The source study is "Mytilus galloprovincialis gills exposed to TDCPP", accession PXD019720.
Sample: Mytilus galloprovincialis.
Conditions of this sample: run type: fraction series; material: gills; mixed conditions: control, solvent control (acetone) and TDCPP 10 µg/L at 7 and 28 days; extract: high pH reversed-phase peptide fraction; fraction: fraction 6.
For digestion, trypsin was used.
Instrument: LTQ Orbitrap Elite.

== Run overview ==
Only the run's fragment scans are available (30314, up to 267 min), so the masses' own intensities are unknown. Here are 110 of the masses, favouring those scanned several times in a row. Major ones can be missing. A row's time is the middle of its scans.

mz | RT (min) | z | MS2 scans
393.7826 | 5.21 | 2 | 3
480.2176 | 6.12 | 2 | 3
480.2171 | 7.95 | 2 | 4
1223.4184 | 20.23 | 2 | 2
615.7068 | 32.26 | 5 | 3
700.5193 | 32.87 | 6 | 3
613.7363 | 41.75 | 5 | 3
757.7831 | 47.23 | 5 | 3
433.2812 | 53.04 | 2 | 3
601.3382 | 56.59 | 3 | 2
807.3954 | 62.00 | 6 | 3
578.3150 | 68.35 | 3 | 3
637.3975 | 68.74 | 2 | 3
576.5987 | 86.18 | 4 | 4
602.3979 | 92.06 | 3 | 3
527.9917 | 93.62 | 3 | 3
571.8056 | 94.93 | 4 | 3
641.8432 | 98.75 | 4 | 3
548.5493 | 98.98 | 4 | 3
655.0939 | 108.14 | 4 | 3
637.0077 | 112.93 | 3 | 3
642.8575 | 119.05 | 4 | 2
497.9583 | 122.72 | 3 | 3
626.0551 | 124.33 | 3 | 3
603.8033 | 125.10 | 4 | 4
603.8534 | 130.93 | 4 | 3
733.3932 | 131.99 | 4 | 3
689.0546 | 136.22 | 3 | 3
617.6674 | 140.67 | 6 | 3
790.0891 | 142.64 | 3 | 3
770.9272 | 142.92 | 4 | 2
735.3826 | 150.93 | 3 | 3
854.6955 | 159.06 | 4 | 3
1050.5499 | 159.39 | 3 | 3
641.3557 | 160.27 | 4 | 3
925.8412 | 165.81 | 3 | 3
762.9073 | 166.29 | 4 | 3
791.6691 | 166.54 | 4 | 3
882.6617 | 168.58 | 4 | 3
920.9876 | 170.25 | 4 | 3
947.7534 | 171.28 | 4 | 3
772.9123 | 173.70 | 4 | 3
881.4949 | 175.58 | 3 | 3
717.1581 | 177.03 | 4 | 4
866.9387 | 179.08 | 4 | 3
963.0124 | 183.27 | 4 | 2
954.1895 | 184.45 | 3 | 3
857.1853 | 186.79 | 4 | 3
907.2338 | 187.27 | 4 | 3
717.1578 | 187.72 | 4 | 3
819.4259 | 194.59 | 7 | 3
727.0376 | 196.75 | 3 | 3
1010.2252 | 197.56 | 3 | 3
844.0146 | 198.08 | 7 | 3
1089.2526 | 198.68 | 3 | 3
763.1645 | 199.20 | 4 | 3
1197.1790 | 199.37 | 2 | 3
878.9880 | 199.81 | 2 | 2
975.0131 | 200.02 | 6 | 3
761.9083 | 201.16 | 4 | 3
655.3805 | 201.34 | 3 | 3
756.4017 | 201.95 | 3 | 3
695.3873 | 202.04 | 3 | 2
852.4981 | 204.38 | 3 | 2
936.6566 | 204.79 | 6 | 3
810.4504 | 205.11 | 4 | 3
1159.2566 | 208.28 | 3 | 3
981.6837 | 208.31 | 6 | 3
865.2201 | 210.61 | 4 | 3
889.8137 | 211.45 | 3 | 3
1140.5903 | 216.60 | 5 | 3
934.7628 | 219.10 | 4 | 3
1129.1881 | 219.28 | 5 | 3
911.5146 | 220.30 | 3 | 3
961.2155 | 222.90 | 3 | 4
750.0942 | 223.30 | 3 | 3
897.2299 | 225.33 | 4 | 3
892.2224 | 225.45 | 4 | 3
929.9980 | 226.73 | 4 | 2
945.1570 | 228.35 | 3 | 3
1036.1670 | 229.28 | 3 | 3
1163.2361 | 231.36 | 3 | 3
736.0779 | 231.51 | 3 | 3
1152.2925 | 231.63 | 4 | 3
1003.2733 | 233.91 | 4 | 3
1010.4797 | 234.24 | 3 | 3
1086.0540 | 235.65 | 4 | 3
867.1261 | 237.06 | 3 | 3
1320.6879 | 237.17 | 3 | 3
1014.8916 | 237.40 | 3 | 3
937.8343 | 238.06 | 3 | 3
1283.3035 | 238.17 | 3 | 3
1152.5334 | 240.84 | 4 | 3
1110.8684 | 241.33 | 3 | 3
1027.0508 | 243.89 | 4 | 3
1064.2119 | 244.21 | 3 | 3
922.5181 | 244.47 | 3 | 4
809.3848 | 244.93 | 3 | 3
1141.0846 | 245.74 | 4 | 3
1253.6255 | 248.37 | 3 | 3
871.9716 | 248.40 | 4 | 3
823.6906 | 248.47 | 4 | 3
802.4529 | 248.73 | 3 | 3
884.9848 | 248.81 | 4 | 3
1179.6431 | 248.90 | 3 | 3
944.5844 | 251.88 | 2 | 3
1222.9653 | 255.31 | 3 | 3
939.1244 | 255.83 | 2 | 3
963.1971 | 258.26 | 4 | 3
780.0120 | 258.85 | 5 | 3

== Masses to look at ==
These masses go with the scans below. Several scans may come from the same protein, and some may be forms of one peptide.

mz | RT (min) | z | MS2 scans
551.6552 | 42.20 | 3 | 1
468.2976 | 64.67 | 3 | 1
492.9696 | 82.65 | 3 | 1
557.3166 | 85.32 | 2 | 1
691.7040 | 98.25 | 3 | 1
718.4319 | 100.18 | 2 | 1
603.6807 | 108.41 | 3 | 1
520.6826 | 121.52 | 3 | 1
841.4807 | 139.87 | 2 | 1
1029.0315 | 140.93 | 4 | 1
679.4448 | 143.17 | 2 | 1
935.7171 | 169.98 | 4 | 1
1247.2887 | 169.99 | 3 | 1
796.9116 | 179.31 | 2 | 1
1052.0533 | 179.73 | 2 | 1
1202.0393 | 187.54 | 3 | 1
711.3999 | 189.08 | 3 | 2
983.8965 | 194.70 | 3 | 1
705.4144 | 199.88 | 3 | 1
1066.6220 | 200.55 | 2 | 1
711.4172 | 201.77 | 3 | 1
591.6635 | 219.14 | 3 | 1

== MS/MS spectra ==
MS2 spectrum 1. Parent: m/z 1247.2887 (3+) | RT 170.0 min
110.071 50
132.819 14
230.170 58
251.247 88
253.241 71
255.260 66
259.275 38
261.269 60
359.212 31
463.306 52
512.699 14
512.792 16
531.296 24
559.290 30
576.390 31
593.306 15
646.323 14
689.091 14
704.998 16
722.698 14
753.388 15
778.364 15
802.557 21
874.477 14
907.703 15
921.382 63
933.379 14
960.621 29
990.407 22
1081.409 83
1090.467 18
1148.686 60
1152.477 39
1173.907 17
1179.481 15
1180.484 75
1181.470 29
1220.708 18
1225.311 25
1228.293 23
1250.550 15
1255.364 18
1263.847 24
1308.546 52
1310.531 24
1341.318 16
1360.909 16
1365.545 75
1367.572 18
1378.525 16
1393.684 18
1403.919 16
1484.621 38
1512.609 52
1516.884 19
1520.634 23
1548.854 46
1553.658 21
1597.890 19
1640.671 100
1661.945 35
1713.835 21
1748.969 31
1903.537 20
Fragment annotation:
1640.671: b12
1081.409: b7
1180.484: b8
1365.545: b10
921.382: b6
1148.686: y9
230.170: cleaved tag
463.306: y2
1308.546: b9
1512.609: b11
110.071: imm. H
1548.854: y15
1152.477: a8
1484.621: a11
1661.945: y16
359.212: b1
576.390: y3
1748.969: y17
559.290: b3
960.621: y7
531.296: a3
802.557: y5
646.323: b4
Candidate peptides:
#1 [+229.1629]-EAESC[+57.0215]DC[+57.0215]VQGFQLTHSLGGGTGAGMGTLLISK[+229.1629]: 99%

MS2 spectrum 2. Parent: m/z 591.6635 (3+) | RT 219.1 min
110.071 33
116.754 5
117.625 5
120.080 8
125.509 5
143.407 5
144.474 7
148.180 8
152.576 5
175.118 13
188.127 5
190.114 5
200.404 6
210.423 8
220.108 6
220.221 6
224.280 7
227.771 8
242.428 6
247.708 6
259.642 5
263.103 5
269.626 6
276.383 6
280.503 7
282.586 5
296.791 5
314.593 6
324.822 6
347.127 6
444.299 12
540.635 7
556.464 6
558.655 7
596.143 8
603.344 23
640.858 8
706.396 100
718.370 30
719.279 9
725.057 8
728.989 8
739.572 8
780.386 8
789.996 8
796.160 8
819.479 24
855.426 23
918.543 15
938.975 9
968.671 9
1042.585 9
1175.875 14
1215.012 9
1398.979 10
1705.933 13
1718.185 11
Fragment annotation:
706.396: b4
110.071: imm. H
718.370: y6
819.479: b5
603.344: y5
855.426: y7
918.543: b6
175.118: y1
444.299: b2
120.080: imm. F
263.103: int FD
Candidate peptides:
#1 [+229.1629]-TLFDIVHDVLTDR: 99%

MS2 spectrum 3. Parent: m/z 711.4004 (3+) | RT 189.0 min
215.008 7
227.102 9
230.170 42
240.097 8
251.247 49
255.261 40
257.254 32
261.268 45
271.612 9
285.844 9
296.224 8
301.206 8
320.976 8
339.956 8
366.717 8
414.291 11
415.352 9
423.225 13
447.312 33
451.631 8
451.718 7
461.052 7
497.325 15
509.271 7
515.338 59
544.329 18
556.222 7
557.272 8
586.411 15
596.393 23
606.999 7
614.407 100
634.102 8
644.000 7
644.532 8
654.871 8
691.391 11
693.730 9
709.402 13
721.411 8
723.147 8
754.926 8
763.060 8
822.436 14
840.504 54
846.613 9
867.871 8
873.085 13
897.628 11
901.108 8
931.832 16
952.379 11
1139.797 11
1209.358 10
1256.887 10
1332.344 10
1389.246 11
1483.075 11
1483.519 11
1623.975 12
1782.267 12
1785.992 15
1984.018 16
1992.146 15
Fragment annotation:
614.407: b4
515.338: b3
840.504: b6
230.170: cleaved tag
447.312: y2
596.393: b4-H2O
544.329: y3
586.411: a4
497.325: b3-H2O
822.436: y5
414.291: b2
691.391: y4
301.206: b1
Candidate peptides:
#1 [+229.1629]-ALTVPELTQQMFD[-18.0106]AK[+229.1629]: 85%

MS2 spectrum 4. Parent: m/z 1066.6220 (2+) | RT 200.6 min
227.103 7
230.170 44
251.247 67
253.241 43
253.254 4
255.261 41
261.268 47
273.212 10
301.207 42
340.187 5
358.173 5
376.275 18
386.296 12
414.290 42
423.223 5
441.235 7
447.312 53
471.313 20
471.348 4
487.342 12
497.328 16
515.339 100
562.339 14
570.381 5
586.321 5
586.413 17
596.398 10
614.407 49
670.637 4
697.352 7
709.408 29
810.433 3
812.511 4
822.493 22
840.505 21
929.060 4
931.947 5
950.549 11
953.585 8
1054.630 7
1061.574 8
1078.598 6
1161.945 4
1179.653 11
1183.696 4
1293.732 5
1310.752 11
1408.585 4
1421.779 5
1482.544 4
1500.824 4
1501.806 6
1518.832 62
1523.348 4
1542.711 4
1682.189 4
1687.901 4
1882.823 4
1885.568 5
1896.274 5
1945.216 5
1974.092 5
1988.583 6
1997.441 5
Fragment annotation:
515.339: b3
1518.832: y11
447.312: y2
614.407: b4
230.170: cleaved tag
301.207: b1
414.290: b2
709.408: y4
822.493: y5
840.505: b6
376.275: y1
586.413: a4
497.328: b3-H2O
562.339: y3
487.342: a3
386.296: a2
950.549: y6
1179.653: y8
1310.752: b10
273.212: a1
596.398: b4-H2O
1061.574: y7-NH3
953.585: b7
227.103: int PE
441.235: int PELT
697.352: int PELTQQ
1054.630: b8
1078.598: y7
1501.806: y11-NH3
358.173: int TQQ
1421.779: y10
340.187: int PEL
1293.732: b10-NH3
812.511: a6
1500.824: y11-H2O
Candidate peptides:
#1 [+229.1629]-ALTVPELTQQIFDAK[+229.1629]: 99%

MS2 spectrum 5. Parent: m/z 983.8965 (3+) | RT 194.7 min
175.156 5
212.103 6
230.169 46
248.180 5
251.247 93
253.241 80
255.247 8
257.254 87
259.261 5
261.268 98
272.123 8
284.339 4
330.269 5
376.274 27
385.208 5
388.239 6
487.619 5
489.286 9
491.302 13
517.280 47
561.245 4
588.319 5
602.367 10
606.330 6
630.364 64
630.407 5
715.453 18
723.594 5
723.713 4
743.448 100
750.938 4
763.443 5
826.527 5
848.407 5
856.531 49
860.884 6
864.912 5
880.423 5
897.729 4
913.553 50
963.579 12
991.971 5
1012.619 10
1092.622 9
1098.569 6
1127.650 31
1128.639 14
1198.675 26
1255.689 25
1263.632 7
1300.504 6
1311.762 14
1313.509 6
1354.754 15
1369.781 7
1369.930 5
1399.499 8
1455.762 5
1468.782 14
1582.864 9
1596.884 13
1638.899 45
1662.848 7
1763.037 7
Fragment annotation:
743.448: b5
630.364: b4
913.553: b7
856.531: b6
517.280: b3
230.169: cleaved tag
1638.899: y10
1127.650: b9
376.274: y1
1198.675: b10
1255.689: y6
715.453: a5
1354.754: y7
1311.762: b11
1468.782: y8
491.302: y2
963.579: y4
1012.619: b8
602.367: a4
489.286: a3
1092.622: y5
272.123: int GVD
388.239: b2
606.330: y3
588.319: y3-H2O
385.208: int LGVD
Candidate peptides:
#1 [+229.1629]-GTELLLGVDALGLNVYEK[+229.1629]DDK[+229.1629]: 99%

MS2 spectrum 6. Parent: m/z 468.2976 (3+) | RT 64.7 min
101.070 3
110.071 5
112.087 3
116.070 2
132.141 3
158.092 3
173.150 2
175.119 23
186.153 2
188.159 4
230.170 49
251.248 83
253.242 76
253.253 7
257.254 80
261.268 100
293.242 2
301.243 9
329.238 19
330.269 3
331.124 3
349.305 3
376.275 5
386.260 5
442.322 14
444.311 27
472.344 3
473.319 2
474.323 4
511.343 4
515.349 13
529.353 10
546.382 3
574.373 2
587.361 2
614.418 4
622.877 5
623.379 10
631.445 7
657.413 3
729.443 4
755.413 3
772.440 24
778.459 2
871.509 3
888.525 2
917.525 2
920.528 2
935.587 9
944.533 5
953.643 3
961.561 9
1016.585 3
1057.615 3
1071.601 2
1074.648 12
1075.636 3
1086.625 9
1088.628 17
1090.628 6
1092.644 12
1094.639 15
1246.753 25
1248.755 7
Fragment annotation:
230.170: cleaved tag
772.440: b5
175.119: y1
329.238: b1
442.322: b2
515.349: y2-NH3
1074.648: y7
529.353: b3
301.243: a1
961.561: y6
631.445: y3
944.533: y6-NH3
729.443: y4-NH3
614.418: y3-NH3
511.343: b3-H2O
1057.615: y7-NH3
657.413: b4
755.413: b5-NH3
101.070: imm. Q
158.092: y1-NH3
871.509: b6
331.124: int SQD
112.087: imm. R-NH3
Candidate peptides:
#1 [+229.1629]-VLSQDVK[+229.1629]R: 99%

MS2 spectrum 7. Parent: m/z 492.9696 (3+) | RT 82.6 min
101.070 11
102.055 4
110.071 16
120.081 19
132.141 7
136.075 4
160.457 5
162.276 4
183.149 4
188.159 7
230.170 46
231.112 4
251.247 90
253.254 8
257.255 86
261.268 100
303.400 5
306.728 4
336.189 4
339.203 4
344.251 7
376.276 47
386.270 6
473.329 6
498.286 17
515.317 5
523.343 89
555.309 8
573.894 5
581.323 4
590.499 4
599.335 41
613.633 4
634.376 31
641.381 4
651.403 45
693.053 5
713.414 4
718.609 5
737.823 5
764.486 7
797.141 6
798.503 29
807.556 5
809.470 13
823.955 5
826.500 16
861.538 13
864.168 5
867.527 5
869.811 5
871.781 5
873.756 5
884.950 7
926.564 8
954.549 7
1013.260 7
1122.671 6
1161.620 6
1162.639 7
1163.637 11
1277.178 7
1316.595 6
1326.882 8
Fragment annotation:
523.343: y2
376.276: y1
230.170: cleaved tag
651.403: y3
599.335: b3-NH3
634.376: y3-NH3
798.503: a5
120.081: imm. F
498.286: b2-NH3
826.500: b5
809.470: b5-NH3
861.538: y5
101.070: imm. Q
926.564: a6
764.486: y4
954.549: b6
386.270: b1
515.317: b2
713.414: b4
102.055: imm. E
339.203: int PLQ
Candidate peptides:
#1 [+229.1629]-RETPLQFK[+229.1629]: 99%

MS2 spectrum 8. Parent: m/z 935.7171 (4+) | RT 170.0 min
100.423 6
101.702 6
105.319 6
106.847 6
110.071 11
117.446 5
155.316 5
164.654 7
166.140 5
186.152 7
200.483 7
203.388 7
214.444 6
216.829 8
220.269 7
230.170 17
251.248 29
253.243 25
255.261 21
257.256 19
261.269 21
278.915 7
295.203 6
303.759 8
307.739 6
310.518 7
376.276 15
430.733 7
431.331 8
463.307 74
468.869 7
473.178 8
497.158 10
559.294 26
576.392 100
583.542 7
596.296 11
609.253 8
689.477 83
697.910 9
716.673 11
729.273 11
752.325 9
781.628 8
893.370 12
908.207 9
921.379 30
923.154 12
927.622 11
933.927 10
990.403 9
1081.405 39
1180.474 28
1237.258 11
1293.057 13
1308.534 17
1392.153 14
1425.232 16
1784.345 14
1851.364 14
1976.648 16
Same neutral mass as scan 1, in a different charge state and at about the same time. Shared peaks include scan 1's b3, b6, b7, b8, b9, y2 and y3.
Fragment annotation:
576.392: y3
689.477: y4
463.307: y2
1081.405: b7
921.379: b6
1180.474: b8
559.294: b3
1308.534: b9
230.170: cleaved tag
376.276: y1
110.071: imm. H
Candidate peptides:
#1 [+229.1629]-EAESC[+57.0215]DC[+57.0215]VQGFQLTHSLGGGTGAGMGTLLISK[+229.1629]: 90%

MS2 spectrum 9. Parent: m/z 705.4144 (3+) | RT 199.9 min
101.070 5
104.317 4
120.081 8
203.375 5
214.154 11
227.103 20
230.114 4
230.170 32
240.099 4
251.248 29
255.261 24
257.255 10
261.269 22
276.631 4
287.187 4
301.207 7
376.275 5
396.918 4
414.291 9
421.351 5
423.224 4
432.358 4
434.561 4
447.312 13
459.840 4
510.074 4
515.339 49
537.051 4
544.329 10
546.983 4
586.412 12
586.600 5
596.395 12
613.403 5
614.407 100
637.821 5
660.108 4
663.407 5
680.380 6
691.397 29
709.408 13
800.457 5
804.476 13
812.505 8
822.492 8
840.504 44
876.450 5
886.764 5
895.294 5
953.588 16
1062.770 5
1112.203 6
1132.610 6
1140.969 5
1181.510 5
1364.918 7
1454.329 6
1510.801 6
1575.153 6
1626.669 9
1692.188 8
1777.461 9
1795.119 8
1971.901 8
Against scan 4, the neutral mass is about 18.01 Da lighter. Recurring here: that scan's b1, b2, b3, b4, b6, b7, y1 and y2. Moved by the same mass: scan 4's y3 to 544.329, y4 to 691.397, y5 to 804.476.
Fragment annotation:
614.407: b4
515.339: b3
840.504: b6
230.170: cleaved tag
691.397: y4
227.103: int PE
953.588: b7
804.476: y5
447.312: y2
586.412: a4
596.395: b4-H2O
544.329: y3
414.291: b2
822.492: b6-H2O
120.081: imm. F
812.505: a6
301.207: b1
376.275: y1
101.070: imm. Q
800.457: y12++
230.114: int TQ
Candidate peptides:
#1 [+229.1629]-ALTVPELTQQIFD[-18.0106]AK[+229.1629]: 75%
#2 [+229.1629]-ALTVPELT[-18.0106]QQIFDAK[+229.1629]: 15%
Localization is not certain.

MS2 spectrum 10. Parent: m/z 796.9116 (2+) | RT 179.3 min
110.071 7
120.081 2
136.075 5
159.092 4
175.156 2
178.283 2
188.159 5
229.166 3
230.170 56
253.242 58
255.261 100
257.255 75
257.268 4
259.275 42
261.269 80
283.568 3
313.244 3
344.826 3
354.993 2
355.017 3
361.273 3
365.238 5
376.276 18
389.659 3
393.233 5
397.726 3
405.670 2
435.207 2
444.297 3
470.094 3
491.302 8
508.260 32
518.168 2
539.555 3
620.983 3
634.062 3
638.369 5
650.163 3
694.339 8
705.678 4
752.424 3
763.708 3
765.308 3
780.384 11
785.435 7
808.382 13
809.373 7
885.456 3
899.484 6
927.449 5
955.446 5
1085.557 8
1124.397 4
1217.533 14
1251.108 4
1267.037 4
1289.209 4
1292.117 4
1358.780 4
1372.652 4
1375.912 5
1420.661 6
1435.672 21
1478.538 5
Fragment annotation:
230.170: cleaved tag
508.260: b2
376.276: y1
1217.533: b7
808.382: b4
780.384: a4
1085.557: y6
491.302: y2
694.339: b3
785.435: y4
899.484: y5
955.446: b5
393.233: b1
638.369: y3
927.449: a5
365.238: a1
136.075: imm. Y
159.092: imm. W
120.081: imm. F
Candidate peptides:
#1 [+229.1629]-YDWNFFDK[+229.1629]: 99%

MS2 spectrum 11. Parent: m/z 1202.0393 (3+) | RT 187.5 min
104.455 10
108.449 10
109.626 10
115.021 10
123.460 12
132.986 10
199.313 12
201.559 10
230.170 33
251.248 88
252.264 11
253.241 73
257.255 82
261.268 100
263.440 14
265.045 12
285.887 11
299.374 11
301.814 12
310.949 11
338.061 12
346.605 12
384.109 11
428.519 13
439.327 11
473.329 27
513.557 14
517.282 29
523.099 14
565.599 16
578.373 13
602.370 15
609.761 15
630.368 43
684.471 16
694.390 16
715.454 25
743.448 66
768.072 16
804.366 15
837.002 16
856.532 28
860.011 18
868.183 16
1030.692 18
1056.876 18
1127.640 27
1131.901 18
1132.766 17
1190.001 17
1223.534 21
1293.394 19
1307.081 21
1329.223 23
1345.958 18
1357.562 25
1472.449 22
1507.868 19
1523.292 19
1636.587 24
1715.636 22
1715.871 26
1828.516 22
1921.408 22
Compared with scan 5, this peptide measures about 654.43 Da heavier. Shared peaks include scan 5's b3, b4, b5, b6 and b9. Moved by the same mass: scan 5's y1 to 1030.692 (y5 here).
Fragment annotation:
743.448: b5
630.368: b4
230.170: cleaved tag
517.282: b3
856.532: b6
1127.640: b9
473.329: y2
715.454: a5
1030.692: y5
602.370: a4
Candidate peptides:
#1 [+229.1629]-GTELLLGVDALGLNVYEK[+229.1629]DDK[+229.1629]LSPK[+229.1629]: 90%

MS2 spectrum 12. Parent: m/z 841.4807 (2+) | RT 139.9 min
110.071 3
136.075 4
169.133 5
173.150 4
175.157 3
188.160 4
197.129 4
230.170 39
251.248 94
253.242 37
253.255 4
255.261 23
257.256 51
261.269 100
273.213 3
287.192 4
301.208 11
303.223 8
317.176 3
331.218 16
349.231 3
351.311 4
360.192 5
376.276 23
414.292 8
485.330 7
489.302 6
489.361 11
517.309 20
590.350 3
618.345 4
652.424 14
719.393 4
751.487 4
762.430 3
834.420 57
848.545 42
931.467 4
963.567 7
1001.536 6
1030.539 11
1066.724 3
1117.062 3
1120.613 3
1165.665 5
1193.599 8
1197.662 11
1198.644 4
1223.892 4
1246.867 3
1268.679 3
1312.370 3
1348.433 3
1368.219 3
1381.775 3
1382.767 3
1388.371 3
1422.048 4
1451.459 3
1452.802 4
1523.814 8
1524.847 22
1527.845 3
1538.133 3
Fragment annotation:
834.420: b5
848.545: y5
230.170: cleaved tag
376.276: y1
331.218: b1
652.424: y3
1030.539: b7
489.361: y2
303.223: a1
1193.599: b8
963.567: y6
489.302: a2
1165.665: y8
360.192: int PVY
618.345: b3
136.075: imm. Y
751.487: y4
719.393: b4
931.467: b6
590.350: a3
Candidate peptides:
#1 [+229.1629]-TWTTDPVYLK[+229.1629]: 50%
#2 [+229.1629]-TWTTDPVYIK[+229.1629]: 50%
Leucine and isoleucine cannot be told apart here.

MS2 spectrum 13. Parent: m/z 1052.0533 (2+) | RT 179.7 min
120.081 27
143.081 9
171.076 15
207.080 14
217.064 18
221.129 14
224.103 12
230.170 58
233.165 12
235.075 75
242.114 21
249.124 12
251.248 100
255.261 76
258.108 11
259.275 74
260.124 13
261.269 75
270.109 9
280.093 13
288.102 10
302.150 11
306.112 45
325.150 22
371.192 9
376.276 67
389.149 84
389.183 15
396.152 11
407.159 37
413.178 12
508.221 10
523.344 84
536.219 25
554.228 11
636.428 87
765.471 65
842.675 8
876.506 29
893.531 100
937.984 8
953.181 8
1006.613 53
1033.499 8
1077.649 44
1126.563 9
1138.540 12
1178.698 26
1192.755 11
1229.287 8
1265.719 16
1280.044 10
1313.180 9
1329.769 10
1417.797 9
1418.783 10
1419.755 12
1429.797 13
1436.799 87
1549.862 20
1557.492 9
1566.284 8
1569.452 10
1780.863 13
Fragment annotation:
893.531: y5
636.428: y3
1436.799: y11
389.149: b4-H2O
523.344: y2
235.075: b2
376.276: y1
765.471: y4
230.170: cleaved tag
1006.613: y6
306.112: b3
1077.649: y7
407.159: b4
876.506: y5-NH3
120.081: imm. F
1178.698: y8
536.219: b5-H2O
242.114: b3-CH4SO
217.064: b2-H2O
1265.719: y9
171.076: b2-CH4SO
207.080: a2
221.129: int TF-CO
260.124: int SAT
249.124: int TF
554.228: b5
258.108: int QE
1418.783: y11-H2O
288.102: b3-H2O
371.192: int IQE
1033.499: b11-CH4SO
Candidate peptides:
#1 M[+15.9949]SATFIGNSTAIQELFK[+229.1629]: 50%
#2 M[+15.9949]SATFIGNSTAIQEIFK[+229.1629]: 50%
Leucine and isoleucine cannot be told apart here.

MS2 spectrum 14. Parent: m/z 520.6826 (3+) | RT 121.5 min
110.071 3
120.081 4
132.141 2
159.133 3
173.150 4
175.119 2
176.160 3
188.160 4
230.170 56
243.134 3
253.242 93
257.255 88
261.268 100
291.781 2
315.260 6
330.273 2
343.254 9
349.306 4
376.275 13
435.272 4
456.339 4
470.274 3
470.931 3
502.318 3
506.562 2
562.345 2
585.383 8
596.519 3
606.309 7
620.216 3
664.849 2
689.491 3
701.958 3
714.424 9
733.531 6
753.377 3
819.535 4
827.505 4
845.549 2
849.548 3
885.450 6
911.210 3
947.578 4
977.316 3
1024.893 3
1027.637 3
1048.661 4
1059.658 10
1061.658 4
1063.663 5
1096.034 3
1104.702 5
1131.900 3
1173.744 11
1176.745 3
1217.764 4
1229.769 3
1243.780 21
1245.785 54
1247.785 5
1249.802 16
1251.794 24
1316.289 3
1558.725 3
Fragment annotation:
230.170: cleaved tag
376.275: y1
714.424: b4
343.254: b1
585.383: b3
315.260: a1
733.531: y2
1104.702: y5
456.339: b2
827.505: b5
Candidate peptides:
#1 [+229.1629]-LLEELK[+229.1629]K[+229.1629]: 65%
#2 [+229.1629]-LLEEIK[+229.1629]K[+229.1629]: 20%
Leucine and isoleucine cannot be told apart here.

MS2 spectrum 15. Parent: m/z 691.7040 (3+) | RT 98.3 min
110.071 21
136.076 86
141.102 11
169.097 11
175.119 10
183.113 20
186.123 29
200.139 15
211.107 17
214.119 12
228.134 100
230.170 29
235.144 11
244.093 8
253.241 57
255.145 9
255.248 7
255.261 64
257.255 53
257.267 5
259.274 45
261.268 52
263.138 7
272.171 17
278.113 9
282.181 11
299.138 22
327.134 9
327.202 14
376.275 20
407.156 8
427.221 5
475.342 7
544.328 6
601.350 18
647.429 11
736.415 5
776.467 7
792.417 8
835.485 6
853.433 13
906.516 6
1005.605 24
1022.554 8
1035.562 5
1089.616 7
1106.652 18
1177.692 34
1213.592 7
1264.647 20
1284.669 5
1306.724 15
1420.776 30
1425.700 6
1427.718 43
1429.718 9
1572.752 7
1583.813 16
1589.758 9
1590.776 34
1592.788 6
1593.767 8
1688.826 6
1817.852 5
Fragment annotation:
228.134: b2
136.076: imm. Y
1177.692: y9
1420.776: y11
186.123: y3++
230.170: cleaved tag
1005.605: y7
1106.652: y8
272.171: y2
211.107: b2-NH3
1583.813: y12
200.139: a2
1306.724: y10
327.202: b3
175.119: y1
255.145: y2-NH3
792.417: y12++
407.156: int YNE
1089.616: y8-NH3
Candidate peptides:
#1 INVYYNEATGGK[+229.1629]YVPR: 99%

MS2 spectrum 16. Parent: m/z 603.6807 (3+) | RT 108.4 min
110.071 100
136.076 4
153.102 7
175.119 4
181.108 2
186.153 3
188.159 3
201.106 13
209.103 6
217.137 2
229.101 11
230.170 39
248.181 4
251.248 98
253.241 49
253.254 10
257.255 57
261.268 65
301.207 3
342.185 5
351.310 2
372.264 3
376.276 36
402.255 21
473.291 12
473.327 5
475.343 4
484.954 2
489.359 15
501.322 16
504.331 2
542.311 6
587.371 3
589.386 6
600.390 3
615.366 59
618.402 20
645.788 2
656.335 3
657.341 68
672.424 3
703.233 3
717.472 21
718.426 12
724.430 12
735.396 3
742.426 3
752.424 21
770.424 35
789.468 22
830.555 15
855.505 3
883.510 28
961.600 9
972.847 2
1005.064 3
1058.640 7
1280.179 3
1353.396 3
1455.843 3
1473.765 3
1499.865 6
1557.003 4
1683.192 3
Fragment annotation:
110.071: imm. H
657.341: b5
230.170: cleaved tag
376.276: y1
770.424: b6
883.510: b7
789.468: y5
402.255: b2
473.291: b3
718.426: y4
589.386: y3
542.311: b4
475.343: y2
742.426: a6
301.207: b1
Candidate peptides:
#1 [+229.1629]-ATAS[-18.0106]DLLHAENVK[+229.1629]: 85%

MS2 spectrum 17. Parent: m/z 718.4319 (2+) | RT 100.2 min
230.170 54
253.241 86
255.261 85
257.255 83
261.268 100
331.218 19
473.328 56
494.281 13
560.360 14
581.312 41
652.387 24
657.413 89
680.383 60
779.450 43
Fragment annotation:
657.413: y4
680.383: b4
473.328: y2
230.170: cleaved tag
779.450: b5
581.312: b3
652.387: a4
331.218: b1
560.360: y3
494.281: b2
Candidate peptides:
#1 [+229.1629]-TYSVVPSPK[+229.1629]: 99%

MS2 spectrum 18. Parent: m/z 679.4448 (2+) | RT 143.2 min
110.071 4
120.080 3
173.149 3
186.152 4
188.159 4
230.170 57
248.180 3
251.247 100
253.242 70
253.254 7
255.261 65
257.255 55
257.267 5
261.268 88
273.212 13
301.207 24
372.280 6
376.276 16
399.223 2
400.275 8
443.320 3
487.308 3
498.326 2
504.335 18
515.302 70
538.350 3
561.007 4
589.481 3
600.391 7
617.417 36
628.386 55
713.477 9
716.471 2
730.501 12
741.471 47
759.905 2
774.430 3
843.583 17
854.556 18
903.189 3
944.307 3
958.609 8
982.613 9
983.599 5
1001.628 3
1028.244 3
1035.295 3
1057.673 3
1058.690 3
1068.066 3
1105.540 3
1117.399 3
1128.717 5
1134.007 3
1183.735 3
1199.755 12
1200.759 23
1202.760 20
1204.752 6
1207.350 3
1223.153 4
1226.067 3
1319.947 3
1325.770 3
Fragment annotation:
515.302: b3
230.170: cleaved tag
628.386: b4
741.471: b5
617.417: y3
301.207: b1
504.335: y2
854.556: b6
843.583: y5
376.276: y1
273.212: a1
730.501: y4
713.477: y4-NH3
982.613: b7
400.275: b2
958.609: y6
600.391: y3-NH3
372.280: a2
1057.673: y7
487.308: a3
Candidate peptides:
#1 [+229.1629]-AVDLILQK[+229.1629]: 99%

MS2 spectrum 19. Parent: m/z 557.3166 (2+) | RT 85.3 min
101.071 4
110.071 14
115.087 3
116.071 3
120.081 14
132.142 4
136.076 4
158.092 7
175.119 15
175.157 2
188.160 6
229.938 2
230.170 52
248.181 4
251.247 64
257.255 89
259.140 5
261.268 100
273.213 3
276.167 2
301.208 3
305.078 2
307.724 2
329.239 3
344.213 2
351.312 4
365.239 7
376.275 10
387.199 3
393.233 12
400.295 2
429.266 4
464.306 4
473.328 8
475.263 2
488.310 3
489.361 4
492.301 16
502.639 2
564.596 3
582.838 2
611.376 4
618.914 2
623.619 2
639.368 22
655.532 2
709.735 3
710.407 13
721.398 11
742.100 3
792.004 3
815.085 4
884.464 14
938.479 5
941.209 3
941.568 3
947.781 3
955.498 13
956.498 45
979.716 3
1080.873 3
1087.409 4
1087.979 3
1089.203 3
Fragment annotation:
230.170: cleaved tag
639.368: b3
492.301: b2
175.119: y1
120.081: imm. F
710.407: b4
393.233: b1
721.398: y6
158.092: y1-NH3
365.239: a1
259.140: y2-NH3
464.306: a2
611.376: a3
101.071: imm. Q
136.076: imm. Y
387.199: y3-NH3
475.263: y4
276.167: y2
Candidate peptides:
#1 [+229.1629]-YVFAQTR: 99%

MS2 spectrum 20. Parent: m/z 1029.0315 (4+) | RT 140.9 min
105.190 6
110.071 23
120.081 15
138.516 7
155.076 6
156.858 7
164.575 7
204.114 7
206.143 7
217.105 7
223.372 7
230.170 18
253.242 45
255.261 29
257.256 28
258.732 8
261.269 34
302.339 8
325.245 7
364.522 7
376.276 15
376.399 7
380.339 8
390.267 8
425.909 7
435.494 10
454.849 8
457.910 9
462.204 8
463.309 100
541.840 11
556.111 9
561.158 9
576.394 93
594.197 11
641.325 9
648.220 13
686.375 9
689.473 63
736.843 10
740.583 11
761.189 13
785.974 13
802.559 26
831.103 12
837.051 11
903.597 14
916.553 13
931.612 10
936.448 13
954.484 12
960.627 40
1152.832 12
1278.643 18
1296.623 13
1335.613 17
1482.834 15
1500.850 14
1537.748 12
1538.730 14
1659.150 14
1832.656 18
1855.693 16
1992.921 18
Against scan 1, this peptide measures about 373.25 Da heavier. Recurring here: that scan's y2, y3, y5 and y7.
Fragment annotation:
463.309: y2
576.394: y3
689.473: y4
960.627: y7
802.559: y5
110.071: imm. H
1278.643: b7
230.170: cleaved tag
120.081: imm. F
376.276: y1
903.597: y6
916.553: b4
1537.748: b9
Candidate peptides:
#1 [+229.1629]-K[+229.1629]EAESC[+57.0215]DC[+57.0215]VQGFQLTHSLGGGTGAGM[+15.9949]GTLLISK[+229.1629]: 90%

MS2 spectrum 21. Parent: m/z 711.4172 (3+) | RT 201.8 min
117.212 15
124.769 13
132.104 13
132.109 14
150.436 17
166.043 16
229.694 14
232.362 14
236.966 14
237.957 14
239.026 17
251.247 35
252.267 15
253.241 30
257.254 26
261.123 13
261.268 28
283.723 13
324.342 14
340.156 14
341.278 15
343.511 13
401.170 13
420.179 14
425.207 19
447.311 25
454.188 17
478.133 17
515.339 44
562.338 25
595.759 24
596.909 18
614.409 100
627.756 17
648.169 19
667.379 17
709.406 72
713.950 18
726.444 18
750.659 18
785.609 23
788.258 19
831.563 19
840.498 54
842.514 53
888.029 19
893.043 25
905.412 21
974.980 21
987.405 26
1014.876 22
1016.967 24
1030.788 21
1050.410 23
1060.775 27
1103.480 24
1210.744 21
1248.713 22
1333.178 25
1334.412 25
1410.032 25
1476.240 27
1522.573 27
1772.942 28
The same neutral mass as scan 4, in a different charge state. Recurring here: that scan's b3, b4, b6, y2, y3 and y4.
Fragment annotation:
614.409: b4
709.406: y4
840.498: b6
515.339: b3
562.338: y3
447.311: y2
Candidate peptides:
#1 [+229.1629]-ALTVPELTQQIFDAK[+229.1629]: 90%

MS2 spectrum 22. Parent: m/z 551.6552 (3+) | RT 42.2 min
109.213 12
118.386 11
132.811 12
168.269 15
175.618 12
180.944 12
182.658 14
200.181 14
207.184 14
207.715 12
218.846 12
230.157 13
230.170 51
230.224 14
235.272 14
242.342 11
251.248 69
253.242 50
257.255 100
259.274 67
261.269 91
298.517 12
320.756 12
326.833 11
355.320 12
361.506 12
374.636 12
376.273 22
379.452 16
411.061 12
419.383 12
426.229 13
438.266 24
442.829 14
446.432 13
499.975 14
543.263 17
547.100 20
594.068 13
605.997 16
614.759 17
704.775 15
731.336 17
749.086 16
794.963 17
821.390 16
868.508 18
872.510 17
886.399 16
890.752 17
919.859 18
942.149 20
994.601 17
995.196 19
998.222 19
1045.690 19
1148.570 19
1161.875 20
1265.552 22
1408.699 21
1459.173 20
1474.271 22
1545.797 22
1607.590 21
Fragment annotation: no ion series assigned
Candidate peptides: not identified

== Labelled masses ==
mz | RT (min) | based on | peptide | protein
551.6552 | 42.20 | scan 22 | unknown | -
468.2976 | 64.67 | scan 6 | [+229.1629]-VLSQDVK[+229.1629]R | Radixin (A0A8B6D723)
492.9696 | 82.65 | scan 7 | [+229.1629]-RETPLQFK[+229.1629] | Radixin (A0A8B6D723)
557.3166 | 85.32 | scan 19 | [+229.1629]-YVFAQTR | LKD-rich protein-1 (A0A0K0YB29)
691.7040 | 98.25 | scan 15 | INVYYNEATGGK[+229.1629]YVPR | Tubulin beta chain (A0A8B6EYF6)
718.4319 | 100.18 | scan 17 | [+229.1629]-TYSVVPSPK[+229.1629] | a variant or close relative of Tubulin beta chain (A0A8B6EYF6)
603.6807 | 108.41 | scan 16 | [+229.1629]-ATAS[-18.0106]DLLHAENVK[+229.1629] | a variant or close relative of Radixin (A0A8B6D723)
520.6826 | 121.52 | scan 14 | [+229.1629]-LLEELK[+229.1629]K[+229.1629] (I or L uncertain) | Uncharacterized protein (A0A8B6CHE2)
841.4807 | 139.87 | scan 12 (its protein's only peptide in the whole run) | [+229.1629]-TWTTDPVYLK[+229.1629] (I or L uncertain) | Ig-like domain-containing protein (A0A8B6EN13) (rests on one peptide)
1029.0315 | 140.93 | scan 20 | [+229.1629]-K[+229.1629]EAESC[+57.0215]DC[+57.0215]VQGFQLTHSLGGGTGAGM[+15.9949]GTLLISK[+229.1629] | a variant or close relative of Tubulin beta chain (A0A8B6EYF6)
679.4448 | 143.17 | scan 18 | [+229.1629]-AVDLILQK[+229.1629] | RNA-binding protein Nova (A0A8B6DHI6)
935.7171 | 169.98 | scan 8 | [+229.1629]-EAESC[+57.0215]DC[+57.0215]VQGFQLTHSLGGGTGAGMGTLLISK[+229.1629] | a variant or close relative of Tubulin beta chain (A0A8B6EYF6)
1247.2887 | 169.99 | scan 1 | [+229.1629]-EAESC[+57.0215]DC[+57.0215]VQGFQLTHSLGGGTGAGMGTLLISK[+229.1629] | a variant or close relative of Tubulin beta chain (A0A8B6EYF6)
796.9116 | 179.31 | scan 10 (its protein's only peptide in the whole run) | [+229.1629]-YDWNFFDK[+229.1629] | SHSP domain-containing protein (A0A8B6BF70) (rests on one peptide)
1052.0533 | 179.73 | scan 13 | M[+15.9949]SATFIGNSTAIQELFK[+229.1629] (I or L uncertain) | Tubulin beta chain (A0A8B6EYF6)
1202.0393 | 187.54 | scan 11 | [+229.1629]-GTELLLGVDALGLNVYEK[+229.1629]DDK[+229.1629]LSPK[+229.1629] | Radixin (A0A8B6D723)
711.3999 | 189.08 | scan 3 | [+229.1629]-ALTVPELTQQMFD[-18.0106]AK[+229.1629] | Tubulin beta chain (A0A8B6EYF6)
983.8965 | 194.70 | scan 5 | [+229.1629]-GTELLLGVDALGLNVYEK[+229.1629]DDK[+229.1629] | Radixin (A0A8B6D723)
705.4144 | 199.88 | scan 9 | [+229.1629]-ALTVPELTQQIFD[-18.0106]AK[+229.1629] (site uncertain) | a variant or close relative of Tubulin beta chain (A0A8B6EYF6)
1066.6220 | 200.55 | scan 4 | [+229.1629]-ALTVPELTQQIFDAK[+229.1629] | a variant or close relative of Tubulin beta chain (A0A8B6EYF6)
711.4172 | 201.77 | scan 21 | [+229.1629]-ALTVPELTQQIFDAK[+229.1629] | a variant or close relative of Tubulin beta chain (A0A8B6EYF6)
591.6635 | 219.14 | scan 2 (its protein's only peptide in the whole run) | [+229.1629]-TLFDIVHDVLTDR | Uncharacterized protein (A0A8B6DVE6) (rests on one peptide)

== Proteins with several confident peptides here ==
- Scans 1, 3, 4, 8, 9, 13, 15, 17, 20 and 21: 7 peptides of Tubulin beta chain (MGAL_10B065237, A0A8B6EYF6) or of its close relatives.
- Scans 5, 6, 7, 11 and 16: 5 peptides of Radixin (MGAL_10B004859, A0A8B6D723) or of its close relatives.